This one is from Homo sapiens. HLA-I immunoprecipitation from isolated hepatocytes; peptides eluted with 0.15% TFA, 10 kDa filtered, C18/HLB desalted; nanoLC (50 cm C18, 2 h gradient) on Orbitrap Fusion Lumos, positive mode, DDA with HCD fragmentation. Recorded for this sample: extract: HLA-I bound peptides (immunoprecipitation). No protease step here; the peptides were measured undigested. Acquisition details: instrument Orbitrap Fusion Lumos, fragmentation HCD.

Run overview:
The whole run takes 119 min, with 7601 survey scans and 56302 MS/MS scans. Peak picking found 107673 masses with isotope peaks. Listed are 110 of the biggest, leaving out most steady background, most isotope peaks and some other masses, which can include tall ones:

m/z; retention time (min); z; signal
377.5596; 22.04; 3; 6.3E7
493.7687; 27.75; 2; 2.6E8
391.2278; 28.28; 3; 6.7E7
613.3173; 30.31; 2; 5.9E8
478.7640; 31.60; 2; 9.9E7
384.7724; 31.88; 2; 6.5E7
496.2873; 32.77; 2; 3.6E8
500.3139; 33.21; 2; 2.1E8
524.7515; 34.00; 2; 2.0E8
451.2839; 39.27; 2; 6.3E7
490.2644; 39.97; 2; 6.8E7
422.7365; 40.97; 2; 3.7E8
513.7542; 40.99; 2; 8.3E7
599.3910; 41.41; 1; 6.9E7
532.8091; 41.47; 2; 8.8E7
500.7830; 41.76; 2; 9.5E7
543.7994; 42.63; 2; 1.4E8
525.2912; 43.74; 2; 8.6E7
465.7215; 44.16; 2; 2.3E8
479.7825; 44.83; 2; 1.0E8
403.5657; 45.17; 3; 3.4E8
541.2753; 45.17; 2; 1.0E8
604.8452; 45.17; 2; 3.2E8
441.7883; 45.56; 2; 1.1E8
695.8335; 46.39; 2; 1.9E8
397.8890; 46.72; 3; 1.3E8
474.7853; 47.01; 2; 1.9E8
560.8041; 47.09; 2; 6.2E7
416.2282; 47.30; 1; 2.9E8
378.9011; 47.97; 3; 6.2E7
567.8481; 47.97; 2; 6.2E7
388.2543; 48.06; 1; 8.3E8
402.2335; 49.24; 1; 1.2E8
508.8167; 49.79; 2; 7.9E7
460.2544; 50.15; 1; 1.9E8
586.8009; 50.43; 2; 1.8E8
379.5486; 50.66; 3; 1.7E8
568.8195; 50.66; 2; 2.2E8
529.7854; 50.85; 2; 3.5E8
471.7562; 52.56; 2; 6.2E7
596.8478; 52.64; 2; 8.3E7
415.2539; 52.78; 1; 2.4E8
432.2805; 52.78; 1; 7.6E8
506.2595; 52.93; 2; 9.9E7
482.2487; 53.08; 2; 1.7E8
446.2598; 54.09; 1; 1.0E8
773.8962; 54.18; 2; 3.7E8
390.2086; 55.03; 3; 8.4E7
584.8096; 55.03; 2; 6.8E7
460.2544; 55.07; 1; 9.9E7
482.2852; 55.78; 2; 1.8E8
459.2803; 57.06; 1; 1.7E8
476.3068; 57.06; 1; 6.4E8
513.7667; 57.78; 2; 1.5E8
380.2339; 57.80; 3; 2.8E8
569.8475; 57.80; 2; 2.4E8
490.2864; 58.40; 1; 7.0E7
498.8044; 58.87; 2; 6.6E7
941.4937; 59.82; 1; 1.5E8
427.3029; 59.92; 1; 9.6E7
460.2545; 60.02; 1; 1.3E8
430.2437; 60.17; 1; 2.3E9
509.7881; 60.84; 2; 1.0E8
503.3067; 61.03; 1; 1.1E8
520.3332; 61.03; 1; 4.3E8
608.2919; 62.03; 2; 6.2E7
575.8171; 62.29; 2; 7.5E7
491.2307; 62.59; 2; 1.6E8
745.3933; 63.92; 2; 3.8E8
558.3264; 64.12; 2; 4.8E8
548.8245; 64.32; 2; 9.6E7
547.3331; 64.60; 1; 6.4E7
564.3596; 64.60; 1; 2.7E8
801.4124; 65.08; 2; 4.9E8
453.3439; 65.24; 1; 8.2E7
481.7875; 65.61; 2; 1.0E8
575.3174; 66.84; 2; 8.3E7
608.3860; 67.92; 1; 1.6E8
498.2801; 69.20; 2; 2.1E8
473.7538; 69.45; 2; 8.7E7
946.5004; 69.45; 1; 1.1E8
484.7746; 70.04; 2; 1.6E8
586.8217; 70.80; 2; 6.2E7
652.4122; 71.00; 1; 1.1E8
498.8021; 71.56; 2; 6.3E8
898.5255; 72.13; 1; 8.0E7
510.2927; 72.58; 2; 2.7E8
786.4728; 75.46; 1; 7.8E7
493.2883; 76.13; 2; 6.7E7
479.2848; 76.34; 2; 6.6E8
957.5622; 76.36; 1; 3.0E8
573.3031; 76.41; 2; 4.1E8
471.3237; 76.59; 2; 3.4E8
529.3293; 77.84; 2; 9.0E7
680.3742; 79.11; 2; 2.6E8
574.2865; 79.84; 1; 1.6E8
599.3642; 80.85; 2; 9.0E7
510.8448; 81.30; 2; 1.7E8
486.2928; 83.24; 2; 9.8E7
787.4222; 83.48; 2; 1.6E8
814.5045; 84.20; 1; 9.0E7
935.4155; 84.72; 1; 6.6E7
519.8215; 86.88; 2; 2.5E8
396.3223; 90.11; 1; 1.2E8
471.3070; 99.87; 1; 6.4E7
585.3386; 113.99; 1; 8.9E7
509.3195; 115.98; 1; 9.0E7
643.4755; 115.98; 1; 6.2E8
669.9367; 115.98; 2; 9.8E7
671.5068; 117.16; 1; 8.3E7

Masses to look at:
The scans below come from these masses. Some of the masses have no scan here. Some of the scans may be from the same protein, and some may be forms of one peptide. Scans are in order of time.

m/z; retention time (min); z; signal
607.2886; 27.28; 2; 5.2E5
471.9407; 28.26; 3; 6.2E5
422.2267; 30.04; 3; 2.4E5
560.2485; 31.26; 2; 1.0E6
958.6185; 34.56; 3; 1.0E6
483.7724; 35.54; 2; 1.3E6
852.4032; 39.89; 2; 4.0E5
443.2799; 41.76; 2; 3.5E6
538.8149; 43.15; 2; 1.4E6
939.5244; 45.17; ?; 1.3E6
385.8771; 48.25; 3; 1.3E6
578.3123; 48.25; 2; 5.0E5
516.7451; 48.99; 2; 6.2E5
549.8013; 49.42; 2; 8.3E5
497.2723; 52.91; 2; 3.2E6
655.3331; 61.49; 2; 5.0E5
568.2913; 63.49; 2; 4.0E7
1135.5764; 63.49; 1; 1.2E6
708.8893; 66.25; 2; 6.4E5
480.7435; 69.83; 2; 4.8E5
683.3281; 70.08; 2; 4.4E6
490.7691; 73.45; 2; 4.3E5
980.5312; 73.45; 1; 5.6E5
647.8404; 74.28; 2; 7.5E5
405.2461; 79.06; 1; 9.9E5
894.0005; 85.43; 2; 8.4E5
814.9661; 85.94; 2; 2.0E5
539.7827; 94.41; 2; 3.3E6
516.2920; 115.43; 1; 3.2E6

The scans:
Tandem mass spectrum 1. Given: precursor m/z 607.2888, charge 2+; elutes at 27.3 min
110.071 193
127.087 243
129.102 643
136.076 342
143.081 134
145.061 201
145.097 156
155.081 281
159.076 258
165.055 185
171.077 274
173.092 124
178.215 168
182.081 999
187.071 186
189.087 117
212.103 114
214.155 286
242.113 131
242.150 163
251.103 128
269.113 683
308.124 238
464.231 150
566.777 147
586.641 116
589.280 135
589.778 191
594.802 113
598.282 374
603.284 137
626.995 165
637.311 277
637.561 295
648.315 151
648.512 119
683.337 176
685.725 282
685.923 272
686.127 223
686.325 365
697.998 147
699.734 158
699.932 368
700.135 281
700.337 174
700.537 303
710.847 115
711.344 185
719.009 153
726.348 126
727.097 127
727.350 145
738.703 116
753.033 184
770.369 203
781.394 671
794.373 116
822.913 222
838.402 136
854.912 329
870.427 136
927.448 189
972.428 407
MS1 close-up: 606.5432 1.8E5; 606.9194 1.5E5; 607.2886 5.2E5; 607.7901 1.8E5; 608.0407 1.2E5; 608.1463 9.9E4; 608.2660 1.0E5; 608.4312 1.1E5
Peaks accounted for: 182.081 y1 +Y, 269.113 y2 +S, 972.428 y9, 242.150 b2 +QI, 251.103 y2-H2O, 308.124 y3-H2O, 683.337 b6-NH3, 770.369 b7-NH3, 870.427 b8-H2O, 927.448 b9-H2O, 464.231 b9-H2O++, 214.155 a2, 598.282 p-H2O++, 136.076 Imm-Y
Rank 1: QIKQDSSTGSY
Certainty: leaning, 80%
From: Tetratricopeptide repeat protein 1 (TTC1, Q99614), if the peptide is right

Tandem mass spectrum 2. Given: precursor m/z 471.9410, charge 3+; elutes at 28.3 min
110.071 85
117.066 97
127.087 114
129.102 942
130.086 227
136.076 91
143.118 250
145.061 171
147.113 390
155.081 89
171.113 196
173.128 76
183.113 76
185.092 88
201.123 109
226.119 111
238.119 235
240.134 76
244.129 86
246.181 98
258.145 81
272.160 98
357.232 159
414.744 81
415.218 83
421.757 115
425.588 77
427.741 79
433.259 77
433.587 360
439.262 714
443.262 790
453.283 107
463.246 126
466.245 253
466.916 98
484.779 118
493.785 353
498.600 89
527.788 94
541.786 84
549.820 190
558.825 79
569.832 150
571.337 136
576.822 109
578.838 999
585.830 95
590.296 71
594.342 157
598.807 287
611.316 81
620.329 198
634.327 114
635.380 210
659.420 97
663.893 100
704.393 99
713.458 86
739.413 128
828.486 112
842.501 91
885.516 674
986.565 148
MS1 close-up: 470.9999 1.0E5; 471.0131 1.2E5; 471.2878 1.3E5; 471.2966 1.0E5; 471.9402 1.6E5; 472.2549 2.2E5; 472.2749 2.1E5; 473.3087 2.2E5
Peaks accounted for: 147.113 y1 +K, 659.420 y5, 885.516 y7 +PE, 443.262 y7++, 986.565 y8 +T, 493.785 y8++, 578.838 y10++ +GL, 635.380 y11++ +L, 663.893 y12++ +G, 145.061 b2 +SG, 258.145 b3 +L, 129.102 y1-H2O, 130.086 y1-NH3, 484.779 y8-H2O++, 569.832 y10-H2O++, 240.134 b3-H2O, 117.066 a2, 272.160 int(GLT), 611.316 int(PEQKQ), 739.413 int(PEQKQK)
Rank 1: SGLGLTPEQKQKK
Certainty: confident, 99%
From: Apoptosis-inducing factor 1, mitochondrial (AIFM1, O95831)

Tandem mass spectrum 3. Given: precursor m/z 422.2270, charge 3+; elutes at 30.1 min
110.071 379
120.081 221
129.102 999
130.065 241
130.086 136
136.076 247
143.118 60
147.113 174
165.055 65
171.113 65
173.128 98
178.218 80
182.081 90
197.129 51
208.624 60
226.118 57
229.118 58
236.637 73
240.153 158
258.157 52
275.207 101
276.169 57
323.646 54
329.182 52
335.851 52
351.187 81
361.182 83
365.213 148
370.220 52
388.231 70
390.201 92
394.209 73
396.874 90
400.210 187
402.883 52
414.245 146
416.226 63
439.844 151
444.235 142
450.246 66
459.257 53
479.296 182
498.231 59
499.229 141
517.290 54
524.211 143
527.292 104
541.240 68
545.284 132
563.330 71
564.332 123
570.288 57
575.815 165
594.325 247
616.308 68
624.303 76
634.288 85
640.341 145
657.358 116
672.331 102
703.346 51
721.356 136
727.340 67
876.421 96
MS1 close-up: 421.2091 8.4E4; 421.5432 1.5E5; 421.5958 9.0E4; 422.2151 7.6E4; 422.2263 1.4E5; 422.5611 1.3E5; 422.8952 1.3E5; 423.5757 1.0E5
Peaks accounted for: 147.113 y1 +K, 275.207 y2 +K, 479.296 y4 +GF, 240.153 y4++, 594.325 y5 +D, 575.815 y10++, 129.102 y1-H2O, 130.086 y1-NH3, 541.240 b5-NH3, 416.226 p-H2O+++, 120.081 Imm-F
Rank 1: NGERTLDGFKK
Certainty: confident, 98%
From: Protein disulfide-isomerase (P4HB, P07237)

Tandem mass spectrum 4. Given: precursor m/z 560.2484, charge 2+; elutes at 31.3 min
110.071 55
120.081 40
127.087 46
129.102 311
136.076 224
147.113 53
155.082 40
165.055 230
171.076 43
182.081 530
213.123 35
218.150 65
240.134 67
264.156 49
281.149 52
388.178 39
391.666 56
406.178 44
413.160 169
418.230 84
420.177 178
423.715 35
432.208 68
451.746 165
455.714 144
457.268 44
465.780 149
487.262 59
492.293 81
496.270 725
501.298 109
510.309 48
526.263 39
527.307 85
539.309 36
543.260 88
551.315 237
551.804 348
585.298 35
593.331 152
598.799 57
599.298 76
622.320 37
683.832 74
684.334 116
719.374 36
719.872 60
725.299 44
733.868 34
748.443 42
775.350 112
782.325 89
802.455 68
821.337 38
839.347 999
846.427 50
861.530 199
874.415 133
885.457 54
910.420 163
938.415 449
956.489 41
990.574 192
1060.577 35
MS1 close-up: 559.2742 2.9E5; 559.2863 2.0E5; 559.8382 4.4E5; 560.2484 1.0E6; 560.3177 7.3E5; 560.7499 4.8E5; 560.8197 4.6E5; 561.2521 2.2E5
Peaks accounted for: 182.081 y1 +Y, 281.149 y2 +V, 413.160 b3 +M[+15.9949]QH, 725.299 b7, 782.325 b8 +G, 391.666 b8++, 839.347 b9 +G, 420.177 b9++, 938.415 b10 +V, 775.350 b9-CH4SO, 821.337 b9-H2O, 874.415 b10-CH4SO, 910.420 a10, 110.071 Imm-H, 136.076 Imm-Y
Rank 1: M[+15.9949]QHPGSAGGVY
Certainty: confident, 99%
From: Protein ERGIC-53 (LMAN1, P49257)
Likely also present: KELQRFKAV (2+), giving 748.443 y6, 802.455 b6, 861.530 y7, 990.574 y8

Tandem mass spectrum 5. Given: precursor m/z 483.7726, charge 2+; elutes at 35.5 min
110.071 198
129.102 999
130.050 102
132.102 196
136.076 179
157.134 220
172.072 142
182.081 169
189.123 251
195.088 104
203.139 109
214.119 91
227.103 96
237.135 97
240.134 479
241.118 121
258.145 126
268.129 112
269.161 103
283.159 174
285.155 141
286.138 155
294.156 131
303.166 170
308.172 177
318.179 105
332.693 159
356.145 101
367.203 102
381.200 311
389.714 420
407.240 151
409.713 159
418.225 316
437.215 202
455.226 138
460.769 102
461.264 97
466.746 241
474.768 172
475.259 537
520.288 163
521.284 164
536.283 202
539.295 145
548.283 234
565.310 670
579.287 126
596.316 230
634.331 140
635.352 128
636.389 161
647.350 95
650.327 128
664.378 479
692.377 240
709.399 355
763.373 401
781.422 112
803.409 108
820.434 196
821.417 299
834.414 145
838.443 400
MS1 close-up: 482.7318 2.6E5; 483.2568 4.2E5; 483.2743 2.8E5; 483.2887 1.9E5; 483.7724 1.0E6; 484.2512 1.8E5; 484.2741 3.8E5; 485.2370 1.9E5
Peaks accounted for: 132.102 y1 +L, 189.123 y2 +G, 303.166 y3 +N, 539.295 y5 +HV, 596.316 y6 +G, 709.399 y7 +L, 838.443 y8 +E, 258.145 b2 +KE, 565.310 b5 +LGH, 283.159 b5++, 664.378 b6 +V, 332.693 b6++, 389.714 b7++ +N, 418.225 b8++ +G, 285.155 y3-H2O, 286.138 y3-NH3, 579.287 y6-NH3, 692.377 y7-NH3, 820.434 y8-H2O, 821.417 y8-NH3, 240.134 b2-H2O, 241.118 b2-NH3, 548.283 b5-NH3, 647.350 b6-NH3, 381.200 b7-NH3++, 409.713 b8-NH3++, 474.768 p-H2O++, 475.259 p-NH3++, 172.072 int(NG), 195.088 int(GH), 214.119 int(VN), 237.135 int(HV), 294.156 int(GHV), 308.172 int(LGH), 407.240 int(LGHV), 437.215 int(ELGH), 110.071 Imm-H
Rank 1: KELGHVNGL
Certainty: confident, 99%
From: PHD finger protein 12 (PHF12, Q96QT6)

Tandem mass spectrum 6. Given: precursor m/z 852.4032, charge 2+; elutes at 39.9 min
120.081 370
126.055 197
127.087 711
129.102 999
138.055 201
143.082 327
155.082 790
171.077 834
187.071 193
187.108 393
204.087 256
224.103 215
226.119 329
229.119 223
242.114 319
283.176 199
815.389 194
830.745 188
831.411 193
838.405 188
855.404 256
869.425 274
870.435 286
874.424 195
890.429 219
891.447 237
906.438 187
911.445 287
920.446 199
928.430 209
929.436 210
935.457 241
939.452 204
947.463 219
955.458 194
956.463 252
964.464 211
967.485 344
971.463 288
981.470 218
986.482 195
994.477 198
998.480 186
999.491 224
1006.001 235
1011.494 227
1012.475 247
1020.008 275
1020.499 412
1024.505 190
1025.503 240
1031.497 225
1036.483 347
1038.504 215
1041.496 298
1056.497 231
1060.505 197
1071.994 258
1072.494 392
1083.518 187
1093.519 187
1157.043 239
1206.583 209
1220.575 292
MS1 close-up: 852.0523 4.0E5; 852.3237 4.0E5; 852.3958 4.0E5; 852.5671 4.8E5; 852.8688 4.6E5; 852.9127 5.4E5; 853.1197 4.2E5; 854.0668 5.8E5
Peaks accounted for: none made
Rank 1: no confident match

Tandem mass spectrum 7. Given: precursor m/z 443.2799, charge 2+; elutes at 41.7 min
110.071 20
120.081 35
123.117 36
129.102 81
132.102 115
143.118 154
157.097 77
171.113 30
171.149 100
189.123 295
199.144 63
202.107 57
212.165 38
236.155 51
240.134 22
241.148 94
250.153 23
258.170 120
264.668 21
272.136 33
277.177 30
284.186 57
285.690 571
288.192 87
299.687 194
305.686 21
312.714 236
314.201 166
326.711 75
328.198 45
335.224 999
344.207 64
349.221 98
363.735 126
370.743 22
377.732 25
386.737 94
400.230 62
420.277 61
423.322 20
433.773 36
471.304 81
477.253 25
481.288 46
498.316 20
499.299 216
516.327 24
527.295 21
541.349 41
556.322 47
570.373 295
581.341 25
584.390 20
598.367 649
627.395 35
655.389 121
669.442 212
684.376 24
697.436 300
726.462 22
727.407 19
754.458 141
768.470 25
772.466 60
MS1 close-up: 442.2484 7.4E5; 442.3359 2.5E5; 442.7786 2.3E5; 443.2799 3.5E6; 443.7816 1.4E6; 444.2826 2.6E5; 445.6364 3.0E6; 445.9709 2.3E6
Peaks accounted for: 132.102 y1 +I, 189.123 y2 +G, 288.192 y3 +V, 272.136 b2 +RD, 400.230 b3 +K, 499.299 b4 +V, 250.153 b4++, 598.367 b5 +V, 299.687 b5++, 697.436 b6 +V, 349.221 b6++, 754.458 b7 +G, 377.732 b7++, 171.113 y2-H2O, 481.288 b4-H2O, 241.148 b4-H2O++, 581.341 b5-NH3, 471.304 a4, 570.373 a5, 669.442 a6, 726.462 a7
Rank 1: RDKVVVGI
Certainty: fairly confident, 90%
From: Apoptosis-inducing factor 1, mitochondrial (AIFM1, O95831)

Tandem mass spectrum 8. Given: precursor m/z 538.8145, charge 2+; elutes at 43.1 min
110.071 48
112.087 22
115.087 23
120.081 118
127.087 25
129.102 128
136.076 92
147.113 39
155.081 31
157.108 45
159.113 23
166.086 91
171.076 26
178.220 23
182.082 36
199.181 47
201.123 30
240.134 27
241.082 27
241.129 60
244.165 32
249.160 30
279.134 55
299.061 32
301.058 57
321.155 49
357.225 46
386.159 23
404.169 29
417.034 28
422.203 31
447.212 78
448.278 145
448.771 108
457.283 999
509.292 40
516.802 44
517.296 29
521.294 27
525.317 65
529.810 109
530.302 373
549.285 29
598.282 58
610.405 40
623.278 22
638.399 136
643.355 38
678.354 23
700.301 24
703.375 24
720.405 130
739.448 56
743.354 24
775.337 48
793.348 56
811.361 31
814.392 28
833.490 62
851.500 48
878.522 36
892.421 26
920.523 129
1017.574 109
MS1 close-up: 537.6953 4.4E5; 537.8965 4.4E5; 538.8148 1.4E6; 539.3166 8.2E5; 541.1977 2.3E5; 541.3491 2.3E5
Peaks accounted for: 182.082 y1 +Y, 720.405 y6, 833.490 y7 +I, 920.523 y8 +S, 357.225 b3 +RSI, 525.317 b5 +PA, 638.399 b6 +I, 739.448 b7 +T, 448.278 b8++ +R, 321.155 y2-NH3, 422.203 y3-NH3, 703.375 y6-NH3, 878.522 b8-NH3, 610.405 a6, 529.810 p-H2O++, 530.302 p-NH3++, 112.087 Imm-R-NH3, 136.076 Imm-Y
Rank 1: RSIPAITRY
Certainty: confident, 99%
From: Derlin-1 (DERL1, Q9BUN8)

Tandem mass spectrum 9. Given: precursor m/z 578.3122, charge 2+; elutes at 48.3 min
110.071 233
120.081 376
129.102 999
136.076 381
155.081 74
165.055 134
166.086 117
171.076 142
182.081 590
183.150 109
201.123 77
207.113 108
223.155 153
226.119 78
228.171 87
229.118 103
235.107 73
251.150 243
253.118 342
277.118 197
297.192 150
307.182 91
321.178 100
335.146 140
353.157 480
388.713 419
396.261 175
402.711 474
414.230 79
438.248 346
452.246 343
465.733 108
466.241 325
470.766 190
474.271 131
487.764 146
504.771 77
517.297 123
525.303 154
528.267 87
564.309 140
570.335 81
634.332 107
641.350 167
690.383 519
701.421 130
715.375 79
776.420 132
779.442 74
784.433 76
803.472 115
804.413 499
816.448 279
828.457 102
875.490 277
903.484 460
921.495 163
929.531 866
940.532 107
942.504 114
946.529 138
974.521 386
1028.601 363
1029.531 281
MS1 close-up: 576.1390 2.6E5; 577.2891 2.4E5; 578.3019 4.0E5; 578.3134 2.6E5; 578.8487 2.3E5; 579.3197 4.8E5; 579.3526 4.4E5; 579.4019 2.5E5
Peaks accounted for: 166.086 y1 +F, 690.383 y6, 803.472 y7 +L, 940.532 y8 +H, 470.766 y8++, 353.157 b3 +SQH, 466.241 b4 +L, 634.332 b6 +PA, 277.118 y2-H2O, 335.146 b3-H2O, 438.248 a4, 297.192 int(PAK), 396.261 int(PAKV), 525.303 int(PAKVE), 110.071 Imm-H, 120.081 Imm-F
Rank 1: SQHLPAKVEF
Certainty: confident, 99%
From: Phosphoinositide 3-kinase adapter protein 1 (PIK3AP1, Q6ZUJ8)
Likely also present: KVLDAIIQEK (2+), giving 228.171 b2, 517.297 y4, 701.421 y6, 816.448 y7, 929.531 y8, 1028.601 y9

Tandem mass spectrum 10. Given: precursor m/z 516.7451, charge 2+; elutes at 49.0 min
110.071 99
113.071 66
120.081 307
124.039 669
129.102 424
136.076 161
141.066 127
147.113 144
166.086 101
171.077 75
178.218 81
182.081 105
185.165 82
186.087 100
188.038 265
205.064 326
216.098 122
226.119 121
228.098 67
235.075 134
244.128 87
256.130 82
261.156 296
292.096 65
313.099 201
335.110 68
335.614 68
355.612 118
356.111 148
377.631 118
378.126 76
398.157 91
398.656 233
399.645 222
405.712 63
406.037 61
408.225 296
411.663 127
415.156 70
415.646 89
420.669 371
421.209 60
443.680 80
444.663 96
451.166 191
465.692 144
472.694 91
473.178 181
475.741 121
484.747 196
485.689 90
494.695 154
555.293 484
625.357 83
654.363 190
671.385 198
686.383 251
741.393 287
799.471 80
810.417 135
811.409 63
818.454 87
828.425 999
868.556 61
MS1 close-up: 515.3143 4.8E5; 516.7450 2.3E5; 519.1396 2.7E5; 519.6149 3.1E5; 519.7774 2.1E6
Peaks accounted for: 147.113 y1 +K, 261.156 y2 +N, 408.225 y3 +F, 555.293 y4 +F, 654.363 y5 +V, 741.393 y6 +S, 828.425 y7 +S, 205.064 b2 +GM[+15.9949], 292.096 b3 +S, 129.102 y1-H2O, 244.128 y2-NH3, 810.417 y7-H2O, 405.712 y7-H2O++, 141.066 b2-CH4SO, 228.098 b3-CH4SO, 484.747 p-CH4SO++, 421.209 int(SSVF), 120.081 Imm-F
Rank 1: GM[+15.9949]SSVFFNK
Certainty: confident, 99%
From: Cytosolic 10-formyltetrahydrofolate dehydrogenase (ALDH1L1, O75891)

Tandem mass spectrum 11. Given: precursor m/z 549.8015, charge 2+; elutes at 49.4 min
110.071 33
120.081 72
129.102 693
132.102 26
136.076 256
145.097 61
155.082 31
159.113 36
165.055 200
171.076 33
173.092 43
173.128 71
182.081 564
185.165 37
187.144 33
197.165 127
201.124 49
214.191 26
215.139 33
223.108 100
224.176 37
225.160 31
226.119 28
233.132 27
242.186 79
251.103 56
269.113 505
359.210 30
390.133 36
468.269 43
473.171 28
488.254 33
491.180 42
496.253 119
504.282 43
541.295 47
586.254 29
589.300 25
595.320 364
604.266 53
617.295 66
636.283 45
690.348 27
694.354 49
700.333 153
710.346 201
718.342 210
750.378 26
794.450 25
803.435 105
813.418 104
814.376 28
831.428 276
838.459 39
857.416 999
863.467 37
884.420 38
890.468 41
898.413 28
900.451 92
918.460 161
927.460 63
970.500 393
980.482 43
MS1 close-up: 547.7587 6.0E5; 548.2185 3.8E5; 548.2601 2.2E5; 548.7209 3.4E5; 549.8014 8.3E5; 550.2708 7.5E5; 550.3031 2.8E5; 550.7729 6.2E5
Peaks accounted for: 182.081 y1 +Y, 496.253 y4 +GTR, 595.320 y5 +V, 710.346 y6 +D, 857.416 y7 +F, 970.500 y8 +I, 242.186 b2 +KI, 504.282 b4 +FD, 224.176 b2-H2O, 225.160 b2-NH3, 214.191 a2, 120.081 Imm-F, 136.076 Imm-Y
Rank 1: KIFDVGTRY
Certainty: confident, 99%
From: 6-phosphofructo-2-kinase/fructose-2,6-bisphosphatase 1 (PFKFB1, P16118)
Likely also present: KVMEETLSY (2+), giving 269.113 y2, 359.210 b3, 488.254 b4, 617.295 b5, 718.342 b6, 831.428 b7, 918.460 b8

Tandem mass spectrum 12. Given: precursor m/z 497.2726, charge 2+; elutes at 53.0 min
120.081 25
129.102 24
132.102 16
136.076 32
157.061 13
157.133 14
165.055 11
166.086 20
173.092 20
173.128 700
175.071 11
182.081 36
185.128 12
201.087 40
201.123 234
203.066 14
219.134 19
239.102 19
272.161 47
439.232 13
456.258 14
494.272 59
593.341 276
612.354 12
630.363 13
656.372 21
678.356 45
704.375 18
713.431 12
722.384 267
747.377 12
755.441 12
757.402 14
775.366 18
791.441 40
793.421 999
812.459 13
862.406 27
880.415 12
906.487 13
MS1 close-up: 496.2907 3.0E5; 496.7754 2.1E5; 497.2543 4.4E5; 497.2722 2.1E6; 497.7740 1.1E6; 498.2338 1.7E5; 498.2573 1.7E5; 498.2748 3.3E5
Peaks accounted for: 182.081 y1 +Y, 239.102 y2 +G, 494.272 y4 +RV, 593.341 y5 +V, 722.384 y6 +E, 793.421 y7 +A, 201.123 b2 +SL, 272.161 b3 +A, 656.372 b6 +EVR, 755.441 b7 +V, 812.459 b8 +G, 704.375 y6-H2O, 173.128 a2, 157.133 int(LA-CO), 173.092 int(AE-CO), 185.128 int(LA), 201.087 int(AE), 456.258 int(AEVR), 136.076 Imm-Y
Rank 1: SLAEVRVGY
Certainty: confident, 99%
From: Myogenesis-regulating glycosidase (MYORG, Q6NSJ0)

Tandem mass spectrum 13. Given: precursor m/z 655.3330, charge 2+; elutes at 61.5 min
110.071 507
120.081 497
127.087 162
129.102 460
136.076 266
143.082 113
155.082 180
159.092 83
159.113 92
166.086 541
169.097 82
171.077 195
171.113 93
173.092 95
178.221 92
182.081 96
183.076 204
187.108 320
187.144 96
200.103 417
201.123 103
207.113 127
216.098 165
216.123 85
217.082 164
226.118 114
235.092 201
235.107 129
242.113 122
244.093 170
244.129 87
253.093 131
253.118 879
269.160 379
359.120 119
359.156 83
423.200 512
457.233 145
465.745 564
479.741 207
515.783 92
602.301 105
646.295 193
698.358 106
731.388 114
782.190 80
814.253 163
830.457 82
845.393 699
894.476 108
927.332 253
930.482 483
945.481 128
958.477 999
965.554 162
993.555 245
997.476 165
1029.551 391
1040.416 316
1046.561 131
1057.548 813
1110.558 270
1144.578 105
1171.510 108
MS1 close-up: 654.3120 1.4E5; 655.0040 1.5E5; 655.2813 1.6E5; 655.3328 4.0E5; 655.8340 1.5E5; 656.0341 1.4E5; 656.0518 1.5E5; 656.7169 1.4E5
Peaks accounted for: 166.086 y1 +F, 253.118 y2 +S, 997.476 y8, 1110.558 y9 +L, 200.103 b2 +AQ, 698.358 b6, 845.393 b7 +M[+15.9949], 423.200 b7++, 958.477 b8 +I, 479.741 b8++, 1057.548 b9 +V, 1144.578 b10 +S, 235.107 y2-H2O, 1046.561 y9-CH4SO, 183.076 b2-NH3, 894.476 b8-CH4SO, 930.482 a8, 1029.551 a9, 159.113 int(VS-CO), 169.097 int(VS-H2O), 187.108 int(VS), 120.081 Imm-F
Rank 1: AQLNRDM[+15.9949]IVSF
Certainty: confident, 99%
From: Derlin-1 (DERL1, Q9BUN8)

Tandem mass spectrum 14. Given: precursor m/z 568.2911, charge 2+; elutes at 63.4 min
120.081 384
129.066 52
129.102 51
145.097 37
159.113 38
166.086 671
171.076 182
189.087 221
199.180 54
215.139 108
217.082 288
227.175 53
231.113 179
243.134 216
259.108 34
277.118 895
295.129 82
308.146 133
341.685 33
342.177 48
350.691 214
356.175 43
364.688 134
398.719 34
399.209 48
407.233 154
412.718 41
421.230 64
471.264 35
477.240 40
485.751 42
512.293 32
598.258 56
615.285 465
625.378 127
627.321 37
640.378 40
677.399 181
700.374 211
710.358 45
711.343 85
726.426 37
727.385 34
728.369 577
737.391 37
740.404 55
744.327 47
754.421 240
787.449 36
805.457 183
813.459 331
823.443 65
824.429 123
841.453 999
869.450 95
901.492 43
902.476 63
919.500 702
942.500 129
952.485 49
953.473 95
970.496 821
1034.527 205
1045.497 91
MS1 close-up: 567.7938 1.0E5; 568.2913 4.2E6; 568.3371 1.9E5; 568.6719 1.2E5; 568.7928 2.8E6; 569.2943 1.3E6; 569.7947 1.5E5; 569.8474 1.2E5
Peaks accounted for: 166.086 y1 +F, 295.129 y2 +E, 677.399 y5 +RIL, 805.457 y6 +Q, 919.500 y7 +N, 1034.527 y8 +D, 217.082 b2 +TD, 615.285 b5 +NQR, 308.146 b5++, 728.369 b6 +I, 364.688 b6++, 841.453 b7 +L, 421.230 b7++, 970.496 b8 +E, 485.751 b8++, 277.118 y2-H2O, 787.449 y6-H2O, 901.492 y7-H2O, 902.476 y7-NH3, 598.258 b5-NH3, 710.358 b6-H2O, 711.343 b6-NH3, 356.175 b6-NH3++, 823.443 b7-H2O, 824.429 b7-NH3, 412.718 b7-NH3++, 952.485 b8-H2O, 953.473 b8-NH3, 477.240 b8-NH3++, 189.087 a2, 700.374 a6, 813.459 a7, 942.500 a8, 199.180 int(IL-CO), 215.139 int(LE-CO), 227.175 int(IL), 243.134 int(LE), 399.209 int(NQR), 512.293 int(NQRI), 120.081 Imm-F
Rank 1: TDNQRILEF
Certainty: confident, 99%
From: Protein disulfide-isomerase (P4HB, P07237)

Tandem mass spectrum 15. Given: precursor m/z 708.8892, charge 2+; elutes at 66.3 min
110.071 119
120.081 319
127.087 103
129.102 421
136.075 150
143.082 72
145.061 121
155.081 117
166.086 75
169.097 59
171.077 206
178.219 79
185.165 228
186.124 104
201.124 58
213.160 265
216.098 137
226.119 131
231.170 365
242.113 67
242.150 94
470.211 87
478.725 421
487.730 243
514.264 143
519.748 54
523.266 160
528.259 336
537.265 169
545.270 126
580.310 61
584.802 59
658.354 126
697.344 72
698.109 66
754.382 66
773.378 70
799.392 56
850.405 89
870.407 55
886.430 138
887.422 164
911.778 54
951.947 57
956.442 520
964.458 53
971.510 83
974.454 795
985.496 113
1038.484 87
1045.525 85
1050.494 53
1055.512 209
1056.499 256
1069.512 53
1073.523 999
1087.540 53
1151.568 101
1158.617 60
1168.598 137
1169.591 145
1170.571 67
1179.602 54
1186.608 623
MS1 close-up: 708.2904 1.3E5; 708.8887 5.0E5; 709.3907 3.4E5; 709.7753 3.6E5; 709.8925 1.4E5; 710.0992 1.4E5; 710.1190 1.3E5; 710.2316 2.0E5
Peaks accounted for: 231.170 y2 +VL, 145.061 b2 +SG, 216.098 b3 +A, 545.270 b7, 658.354 b8 +I, 773.378 b9 +D, 887.422 b10 +N, 974.454 b11 +S, 487.730 b11++, 1073.523 b12 +V, 537.265 b12++, 1186.608 b13 +L, 213.160 y2-H2O, 956.442 b11-H2O, 478.725 b11-H2O++, 1055.512 b12-H2O, 1056.499 b12-NH3, 528.259 b12-H2O++, 1168.598 b13-H2O, 584.802 b13-H2O++, 1045.525 a12, 1158.617 a13, 186.124 int(GK)
Rank 1: SGASGGKIDNSVLVL
Certainty: confident, 99%
From: Apoptosis-inducing factor 1, mitochondrial (AIFM1, O95831)

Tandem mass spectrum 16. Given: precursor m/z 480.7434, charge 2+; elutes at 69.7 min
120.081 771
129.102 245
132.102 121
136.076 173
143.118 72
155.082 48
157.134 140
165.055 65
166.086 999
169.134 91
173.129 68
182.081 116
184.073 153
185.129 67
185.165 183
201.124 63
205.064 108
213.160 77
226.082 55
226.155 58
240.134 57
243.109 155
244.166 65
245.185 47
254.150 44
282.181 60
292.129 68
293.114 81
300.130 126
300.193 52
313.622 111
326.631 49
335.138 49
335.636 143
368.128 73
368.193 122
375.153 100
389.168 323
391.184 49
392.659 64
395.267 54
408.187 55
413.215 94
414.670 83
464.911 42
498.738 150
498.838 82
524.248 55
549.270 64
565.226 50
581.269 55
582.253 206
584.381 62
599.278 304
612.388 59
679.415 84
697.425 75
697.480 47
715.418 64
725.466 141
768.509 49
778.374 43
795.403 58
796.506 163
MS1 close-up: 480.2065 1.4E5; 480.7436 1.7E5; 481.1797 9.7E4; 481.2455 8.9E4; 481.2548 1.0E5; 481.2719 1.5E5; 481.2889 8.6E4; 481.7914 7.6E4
Peaks accounted for: 166.086 y1 +F, 243.109 b2 +NQ, 300.130 b3 +G, 413.215 b4 +L, 599.278 b6 +EG, 795.403 b8 +PV, 226.082 b2-NH3, 524.248 b5-H2O, 581.269 b6-H2O, 582.253 b6-NH3, 778.374 b8-NH3, 254.150 int(GPV), 120.081 Imm-F
Rank 1: NQGLEGPVF
Certainty: confident, 99%
From: Protein ERGIC-53 (LMAN1, P49257)

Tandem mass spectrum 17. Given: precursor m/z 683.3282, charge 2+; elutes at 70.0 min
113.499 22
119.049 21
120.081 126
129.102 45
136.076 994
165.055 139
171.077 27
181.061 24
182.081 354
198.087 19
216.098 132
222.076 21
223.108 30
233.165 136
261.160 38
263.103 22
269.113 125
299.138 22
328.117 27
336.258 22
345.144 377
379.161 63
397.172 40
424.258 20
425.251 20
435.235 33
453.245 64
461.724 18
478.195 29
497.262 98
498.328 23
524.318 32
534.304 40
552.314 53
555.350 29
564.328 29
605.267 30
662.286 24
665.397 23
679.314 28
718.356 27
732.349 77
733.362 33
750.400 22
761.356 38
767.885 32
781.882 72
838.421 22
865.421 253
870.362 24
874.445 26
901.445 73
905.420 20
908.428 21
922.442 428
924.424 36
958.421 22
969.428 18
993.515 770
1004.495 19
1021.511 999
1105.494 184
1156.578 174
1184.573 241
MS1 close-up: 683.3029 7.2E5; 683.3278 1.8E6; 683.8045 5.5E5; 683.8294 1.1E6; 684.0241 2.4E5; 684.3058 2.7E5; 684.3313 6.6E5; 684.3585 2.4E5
Peaks accounted for: 182.081 y1 +Y, 345.144 y2 +Y, 958.421 y8, 1105.494 y9 +F, 261.160 b2 +FI, 564.328 b4 +FR, 750.400 b6 +EG, 865.421 b7 +D, 922.442 b8 +G, 461.724 b8++, 1021.511 b9 +V, 1184.573 b10 +Y, 733.362 b6-NH3, 905.420 b8-NH3, 233.165 a2, 993.515 a9, 1156.578 a10, 120.081 Imm-F, 136.076 Imm-Y
Rank 1: FIFREGDGVYY
Certainty: confident, 99%
From: RNA polymerase II-associated factor 1 homolog (PAF1, Q8N7H5)
Likely also present: SQFDFSTGVQSY (2+), giving 216.098 b2, 269.113 y2, 397.172 y3, 478.195 b4, 870.362 b8, 969.428 b9

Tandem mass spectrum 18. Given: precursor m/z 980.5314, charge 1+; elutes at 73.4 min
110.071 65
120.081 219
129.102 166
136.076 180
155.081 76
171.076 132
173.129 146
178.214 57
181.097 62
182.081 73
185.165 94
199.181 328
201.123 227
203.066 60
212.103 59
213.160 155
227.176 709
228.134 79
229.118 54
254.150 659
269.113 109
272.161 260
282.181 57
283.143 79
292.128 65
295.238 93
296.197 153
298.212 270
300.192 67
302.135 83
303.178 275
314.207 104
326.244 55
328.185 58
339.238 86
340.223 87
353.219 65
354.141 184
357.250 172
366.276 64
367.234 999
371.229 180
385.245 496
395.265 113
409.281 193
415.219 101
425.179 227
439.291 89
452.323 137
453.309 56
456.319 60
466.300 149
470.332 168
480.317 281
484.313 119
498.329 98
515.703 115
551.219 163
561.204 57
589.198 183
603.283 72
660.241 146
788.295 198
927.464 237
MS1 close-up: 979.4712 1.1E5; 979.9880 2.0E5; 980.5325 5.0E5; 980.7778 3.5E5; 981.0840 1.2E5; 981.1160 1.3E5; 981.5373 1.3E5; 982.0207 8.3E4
Peaks accounted for: 182.081 y1 +Y, 269.113 y2 +S, 227.176 b2 +IL, 298.212 b3 +A, 385.245 b4 +S, 498.329 b5 +I, 367.234 b4-H2O, 480.317 b5-H2O, 199.181 a2, 357.250 a4, 470.332 a5, 254.150 int(LAS-H2O), 272.161 int(LAS), 282.181 int(SIV-H2O), 300.192 int(SIV), 302.135 int(VDS), 328.185 int(IVD), 371.229 int(ASIV), 415.219 int(SIVD), 136.076 Imm-Y
Rank 1: ILASIVDSY
Certainty: confident, 99%
From: Eukaryotic translation initiation factor 3 subunit F (EIF3F, O00303)

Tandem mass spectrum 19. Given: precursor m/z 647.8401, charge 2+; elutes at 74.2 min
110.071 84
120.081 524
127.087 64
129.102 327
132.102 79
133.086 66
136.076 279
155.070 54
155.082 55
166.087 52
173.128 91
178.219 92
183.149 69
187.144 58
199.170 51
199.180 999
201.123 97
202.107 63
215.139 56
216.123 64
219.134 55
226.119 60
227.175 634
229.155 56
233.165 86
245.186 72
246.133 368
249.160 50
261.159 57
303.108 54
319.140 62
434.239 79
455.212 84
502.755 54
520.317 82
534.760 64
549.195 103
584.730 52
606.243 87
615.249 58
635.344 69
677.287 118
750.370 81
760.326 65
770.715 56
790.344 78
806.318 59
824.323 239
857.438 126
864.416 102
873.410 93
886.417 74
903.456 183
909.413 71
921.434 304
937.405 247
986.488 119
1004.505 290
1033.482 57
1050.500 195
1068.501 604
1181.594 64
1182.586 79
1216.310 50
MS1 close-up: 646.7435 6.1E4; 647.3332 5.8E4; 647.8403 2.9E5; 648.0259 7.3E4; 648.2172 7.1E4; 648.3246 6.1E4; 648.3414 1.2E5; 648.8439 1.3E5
Peaks accounted for: 132.102 y1 +L, 245.186 y2 +L, 520.317 y4 +KM[+15.9949], 635.344 y5 +D, 750.370 y6 +D, 864.416 y7 +N, 921.434 y8 +G, 1068.501 y9 +F, 534.760 y9++, 1181.594 y10 +L, 227.175 b2 +IL, 903.456 b8, 1050.500 b9 +M[+15.9949], 857.438 y8-CH4SO, 1004.505 y9-CH4SO, 502.755 y9-CH4SO++, 986.488 b9-CH4SO, 199.180 a2, 233.165 int(LF-CO), 261.159 int(LF), 319.140 int(FGN), 120.081 Imm-F
Rank 1: ILFGNDDKM[+15.9949]LL
Certainty: confident, 99%
From: Cytosolic 10-formyltetrahydrofolate dehydrogenase (ALDH1L1, O75891)

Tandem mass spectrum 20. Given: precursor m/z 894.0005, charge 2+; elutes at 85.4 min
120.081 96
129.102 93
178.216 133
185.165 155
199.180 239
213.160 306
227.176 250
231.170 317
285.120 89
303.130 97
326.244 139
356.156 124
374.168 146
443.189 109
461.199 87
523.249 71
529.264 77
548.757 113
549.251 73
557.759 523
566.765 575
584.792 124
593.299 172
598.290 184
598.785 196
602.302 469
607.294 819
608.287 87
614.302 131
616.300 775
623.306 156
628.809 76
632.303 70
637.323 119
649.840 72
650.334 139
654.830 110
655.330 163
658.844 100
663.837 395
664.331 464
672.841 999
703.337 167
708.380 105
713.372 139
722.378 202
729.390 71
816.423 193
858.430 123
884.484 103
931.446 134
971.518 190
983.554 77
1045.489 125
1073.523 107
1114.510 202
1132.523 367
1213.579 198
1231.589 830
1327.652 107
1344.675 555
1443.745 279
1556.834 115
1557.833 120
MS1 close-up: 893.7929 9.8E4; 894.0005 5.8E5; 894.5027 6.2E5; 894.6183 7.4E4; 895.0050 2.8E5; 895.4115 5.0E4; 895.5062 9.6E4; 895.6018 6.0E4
Against scan 15, the neutral mass is about 370.22 Da heavier. Moved by the same mass, divided by the ion's charge: that scan's b11 to 1344.675 (b15 here), b11++ to 672.841 (b15++ here), b12 to 1443.745 (b16 here), b12++ to 722.378 (b16++ here), b13 to 1556.834 (b17 here).
Peaks accounted for: 231.170 y2 +IV, 303.130 b4, 374.168 b5 +A, 461.199 b6 +S, 703.337 b9 +GGK, 816.423 b10 +I, 931.446 b11 +D, 1045.489 b12 +N, 523.249 b12++, 1132.523 b13 +S, 566.765 b13++, 1231.589 b14 +V, 616.300 b14++, 1344.675 b15 +L, 672.841 b15++, 1443.745 b16 +V, 722.378 b16++, 1556.834 b17 +L, 213.160 y2-H2O, 326.244 y3-H2O, 285.120 b4-H2O, 356.156 b5-H2O, 443.189 b6-H2O, 1114.510 b13-H2O, 557.759 b13-H2O++, 1213.579 b14-H2O, 607.294 b14-H2O++, 1327.652 b15-NH3, 663.837 b15-H2O++, 664.331 b15-NH3++, 713.372 b16-H2O++, 199.180 int(LI-CO), 227.176 int(LI), 1557.833 b17 iso1
Rank 1: ASSGASGGKIDNSVLVLIV
Certainty: confident, 99%
From: Apoptosis-inducing factor 1, mitochondrial (AIFM1, O95831)

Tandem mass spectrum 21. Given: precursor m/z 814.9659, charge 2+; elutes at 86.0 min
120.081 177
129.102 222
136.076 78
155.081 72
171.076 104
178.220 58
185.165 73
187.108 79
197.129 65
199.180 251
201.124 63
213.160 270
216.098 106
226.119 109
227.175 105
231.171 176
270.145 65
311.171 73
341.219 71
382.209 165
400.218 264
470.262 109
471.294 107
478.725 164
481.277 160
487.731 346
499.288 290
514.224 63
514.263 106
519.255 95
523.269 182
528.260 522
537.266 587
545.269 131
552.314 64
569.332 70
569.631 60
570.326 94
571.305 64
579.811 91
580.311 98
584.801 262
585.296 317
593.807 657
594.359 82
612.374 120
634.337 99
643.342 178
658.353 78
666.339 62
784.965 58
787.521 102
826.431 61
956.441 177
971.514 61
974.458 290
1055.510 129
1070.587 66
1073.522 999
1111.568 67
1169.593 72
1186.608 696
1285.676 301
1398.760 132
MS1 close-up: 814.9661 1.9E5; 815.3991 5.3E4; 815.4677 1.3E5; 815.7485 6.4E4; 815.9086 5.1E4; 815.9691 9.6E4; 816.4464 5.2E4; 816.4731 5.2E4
Against scan 20, this peptide measures about 158.07 Da lighter. The peaks in common include scan 20's y2. Shifted by that mass, divided by the ion's charge: scan 20's b5 to 216.098 (b3 here), b9 to 545.269 (b7 here), b10 to 658.353 (b8 here), b13 to 974.458 (b11 here), b13++ to 487.731 (b11++ here).
Peaks accounted for: 231.171 y2 +IV, 216.098 b3 +SGA, 545.269 b7, 658.353 b8 +I, 974.458 b11 +DNS, 487.731 b11++, 1073.522 b12 +V, 537.266 b12++, 1186.608 b13 +L, 593.807 b13++, 1285.676 b14 +V, 643.342 b14++, 1398.760 b15 +L, 213.160 y2-H2O, 956.441 b11-H2O, 478.725 b11-H2O++, 1055.510 b12-H2O, 528.260 b12-H2O++, 584.801 b13-H2O++, 585.296 b13-NH3++, 634.337 b14-H2O++, 187.108 int(SV), 199.180 int(LI-CO), 227.175 int(LI)
Rank 1: SGASGGKIDNSVLVLIV
Certainty: confident, 99%
From: Apoptosis-inducing factor 1, mitochondrial (AIFM1, O95831)

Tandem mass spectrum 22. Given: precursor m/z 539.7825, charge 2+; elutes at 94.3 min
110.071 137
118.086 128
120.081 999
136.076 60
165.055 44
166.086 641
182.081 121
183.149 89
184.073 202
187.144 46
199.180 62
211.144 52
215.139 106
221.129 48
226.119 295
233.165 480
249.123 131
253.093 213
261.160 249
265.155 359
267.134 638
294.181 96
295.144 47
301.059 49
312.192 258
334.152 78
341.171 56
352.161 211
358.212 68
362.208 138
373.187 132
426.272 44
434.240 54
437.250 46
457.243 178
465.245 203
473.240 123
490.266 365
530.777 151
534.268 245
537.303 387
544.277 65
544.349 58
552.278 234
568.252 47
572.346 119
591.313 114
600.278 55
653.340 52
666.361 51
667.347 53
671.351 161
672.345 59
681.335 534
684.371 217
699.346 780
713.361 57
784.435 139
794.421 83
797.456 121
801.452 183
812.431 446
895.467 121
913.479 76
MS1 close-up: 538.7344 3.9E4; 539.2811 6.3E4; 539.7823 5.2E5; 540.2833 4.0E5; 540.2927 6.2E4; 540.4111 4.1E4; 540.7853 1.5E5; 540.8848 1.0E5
Peaks accounted for: 166.086 y1 +F, 267.134 y2 +T, 253.093 b2 +HD, 352.161 b3 +V, 465.245 b4 +L, 552.278 b5 +S, 699.346 b6 +F, 812.431 b7 +L, 913.479 b8 +T, 457.243 b8++, 249.123 y2-H2O, 362.208 y3-H2O, 334.152 b3-H2O, 534.268 b5-H2O, 681.335 b6-H2O, 341.171 b6-H2O++, 794.421 b7-H2O, 895.467 b8-H2O, 437.250 a4, 671.351 a6, 784.435 a7, 530.777 p-H2O++, 187.144 int(LT-CO), 215.139 int(LT), 233.165 int(FL-CO), 261.160 int(FL), 110.071 Imm-H, 120.081 Imm-F
Rank 1: HDVLSFLTF
Certainty: confident, 99%
From: Protein ERGIC-53 (LMAN1, P49257) (or a close relative)

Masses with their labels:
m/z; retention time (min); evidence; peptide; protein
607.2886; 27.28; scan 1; QIKQDSSTGSY (uncertain); TTC1, if the peptide is right
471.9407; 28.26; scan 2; SGLGLTPEQKQKK; AIFM1
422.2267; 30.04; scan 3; NGERTLDGFKK; P4HB
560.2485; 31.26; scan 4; M[+15.9949]QHPGSAGGVY; LMAN1
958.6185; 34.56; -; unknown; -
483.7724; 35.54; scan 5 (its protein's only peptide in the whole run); KELGHVNGL; PHF12 (rests on one peptide)
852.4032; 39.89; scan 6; unknown; -
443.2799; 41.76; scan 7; RDKVVVGI; AIFM1
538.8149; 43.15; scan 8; RSIPAITRY; DERL1
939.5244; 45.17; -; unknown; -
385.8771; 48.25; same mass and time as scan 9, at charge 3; SQHLPAKVEF; PIK3AP1
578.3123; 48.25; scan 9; SQHLPAKVEF; PIK3AP1
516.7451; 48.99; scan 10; GM[+15.9949]SSVFFNK; ALDH1L1
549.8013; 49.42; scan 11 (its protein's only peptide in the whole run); KIFDVGTRY; PFKFB1 (rests on one peptide)
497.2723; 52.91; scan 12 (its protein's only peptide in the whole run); SLAEVRVGY; MYORG (rests on one peptide)
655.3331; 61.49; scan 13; AQLNRDM[+15.9949]IVSF; DERL1
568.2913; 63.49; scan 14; TDNQRILEF; P4HB
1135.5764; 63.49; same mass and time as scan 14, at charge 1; TDNQRILEF; P4HB
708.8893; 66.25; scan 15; SGASGGKIDNSVLVL; AIFM1
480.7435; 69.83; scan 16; NQGLEGPVF; LMAN1
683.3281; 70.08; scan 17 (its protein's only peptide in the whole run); FIFREGDGVYY; PAF1 (rests on one peptide)
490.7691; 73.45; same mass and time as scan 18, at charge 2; ILASIVDSY; EIF3F
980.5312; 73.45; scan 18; ILASIVDSY; EIF3F
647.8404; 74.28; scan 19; ILFGNDDKM[+15.9949]LL; ALDH1L1
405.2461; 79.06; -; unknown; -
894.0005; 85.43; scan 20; ASSGASGGKIDNSVLVLIV; AIFM1
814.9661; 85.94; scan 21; SGASGGKIDNSVLVLIV; AIFM1
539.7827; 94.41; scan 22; HDVLSFLTF; LMAN1 (or a close relative)
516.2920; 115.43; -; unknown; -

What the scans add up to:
- Scans 2, 7, 15, 20 and 21: 5 peptides of Apoptosis-inducing factor 1, mitochondrial (AIFM1, O95831). These scans cover residues 55-73, 100-112 and 569-576 of its 613 residues.
- Scans 3 and 14: 2 peptides of Protein disulfide-isomerase (P4HB, P07237). These scans cover residues 296-304 and 458-468 of its 508 residues.
- Scans 4, 16 and 22: 3 peptides of Protein ERGIC-53 (LMAN1, P49257). These scans cover residues 130-138, 257-265 and 420-430 of its 510 residues. 1 of the peptides could also come from a close relative.
- Scans 8 and 13: 2 peptides of Derlin-1 (DERL1, Q9BUN8). These scans cover residues 9-17 and 134-144 of its 251 residues.
- Scans 10 and 19: 2 peptides of Cytosolic 10-formyltetrahydrofolate dehydrogenase (ALDH1L1, O75891). These scans cover residues 278-288 and 695-703 of its 902 residues.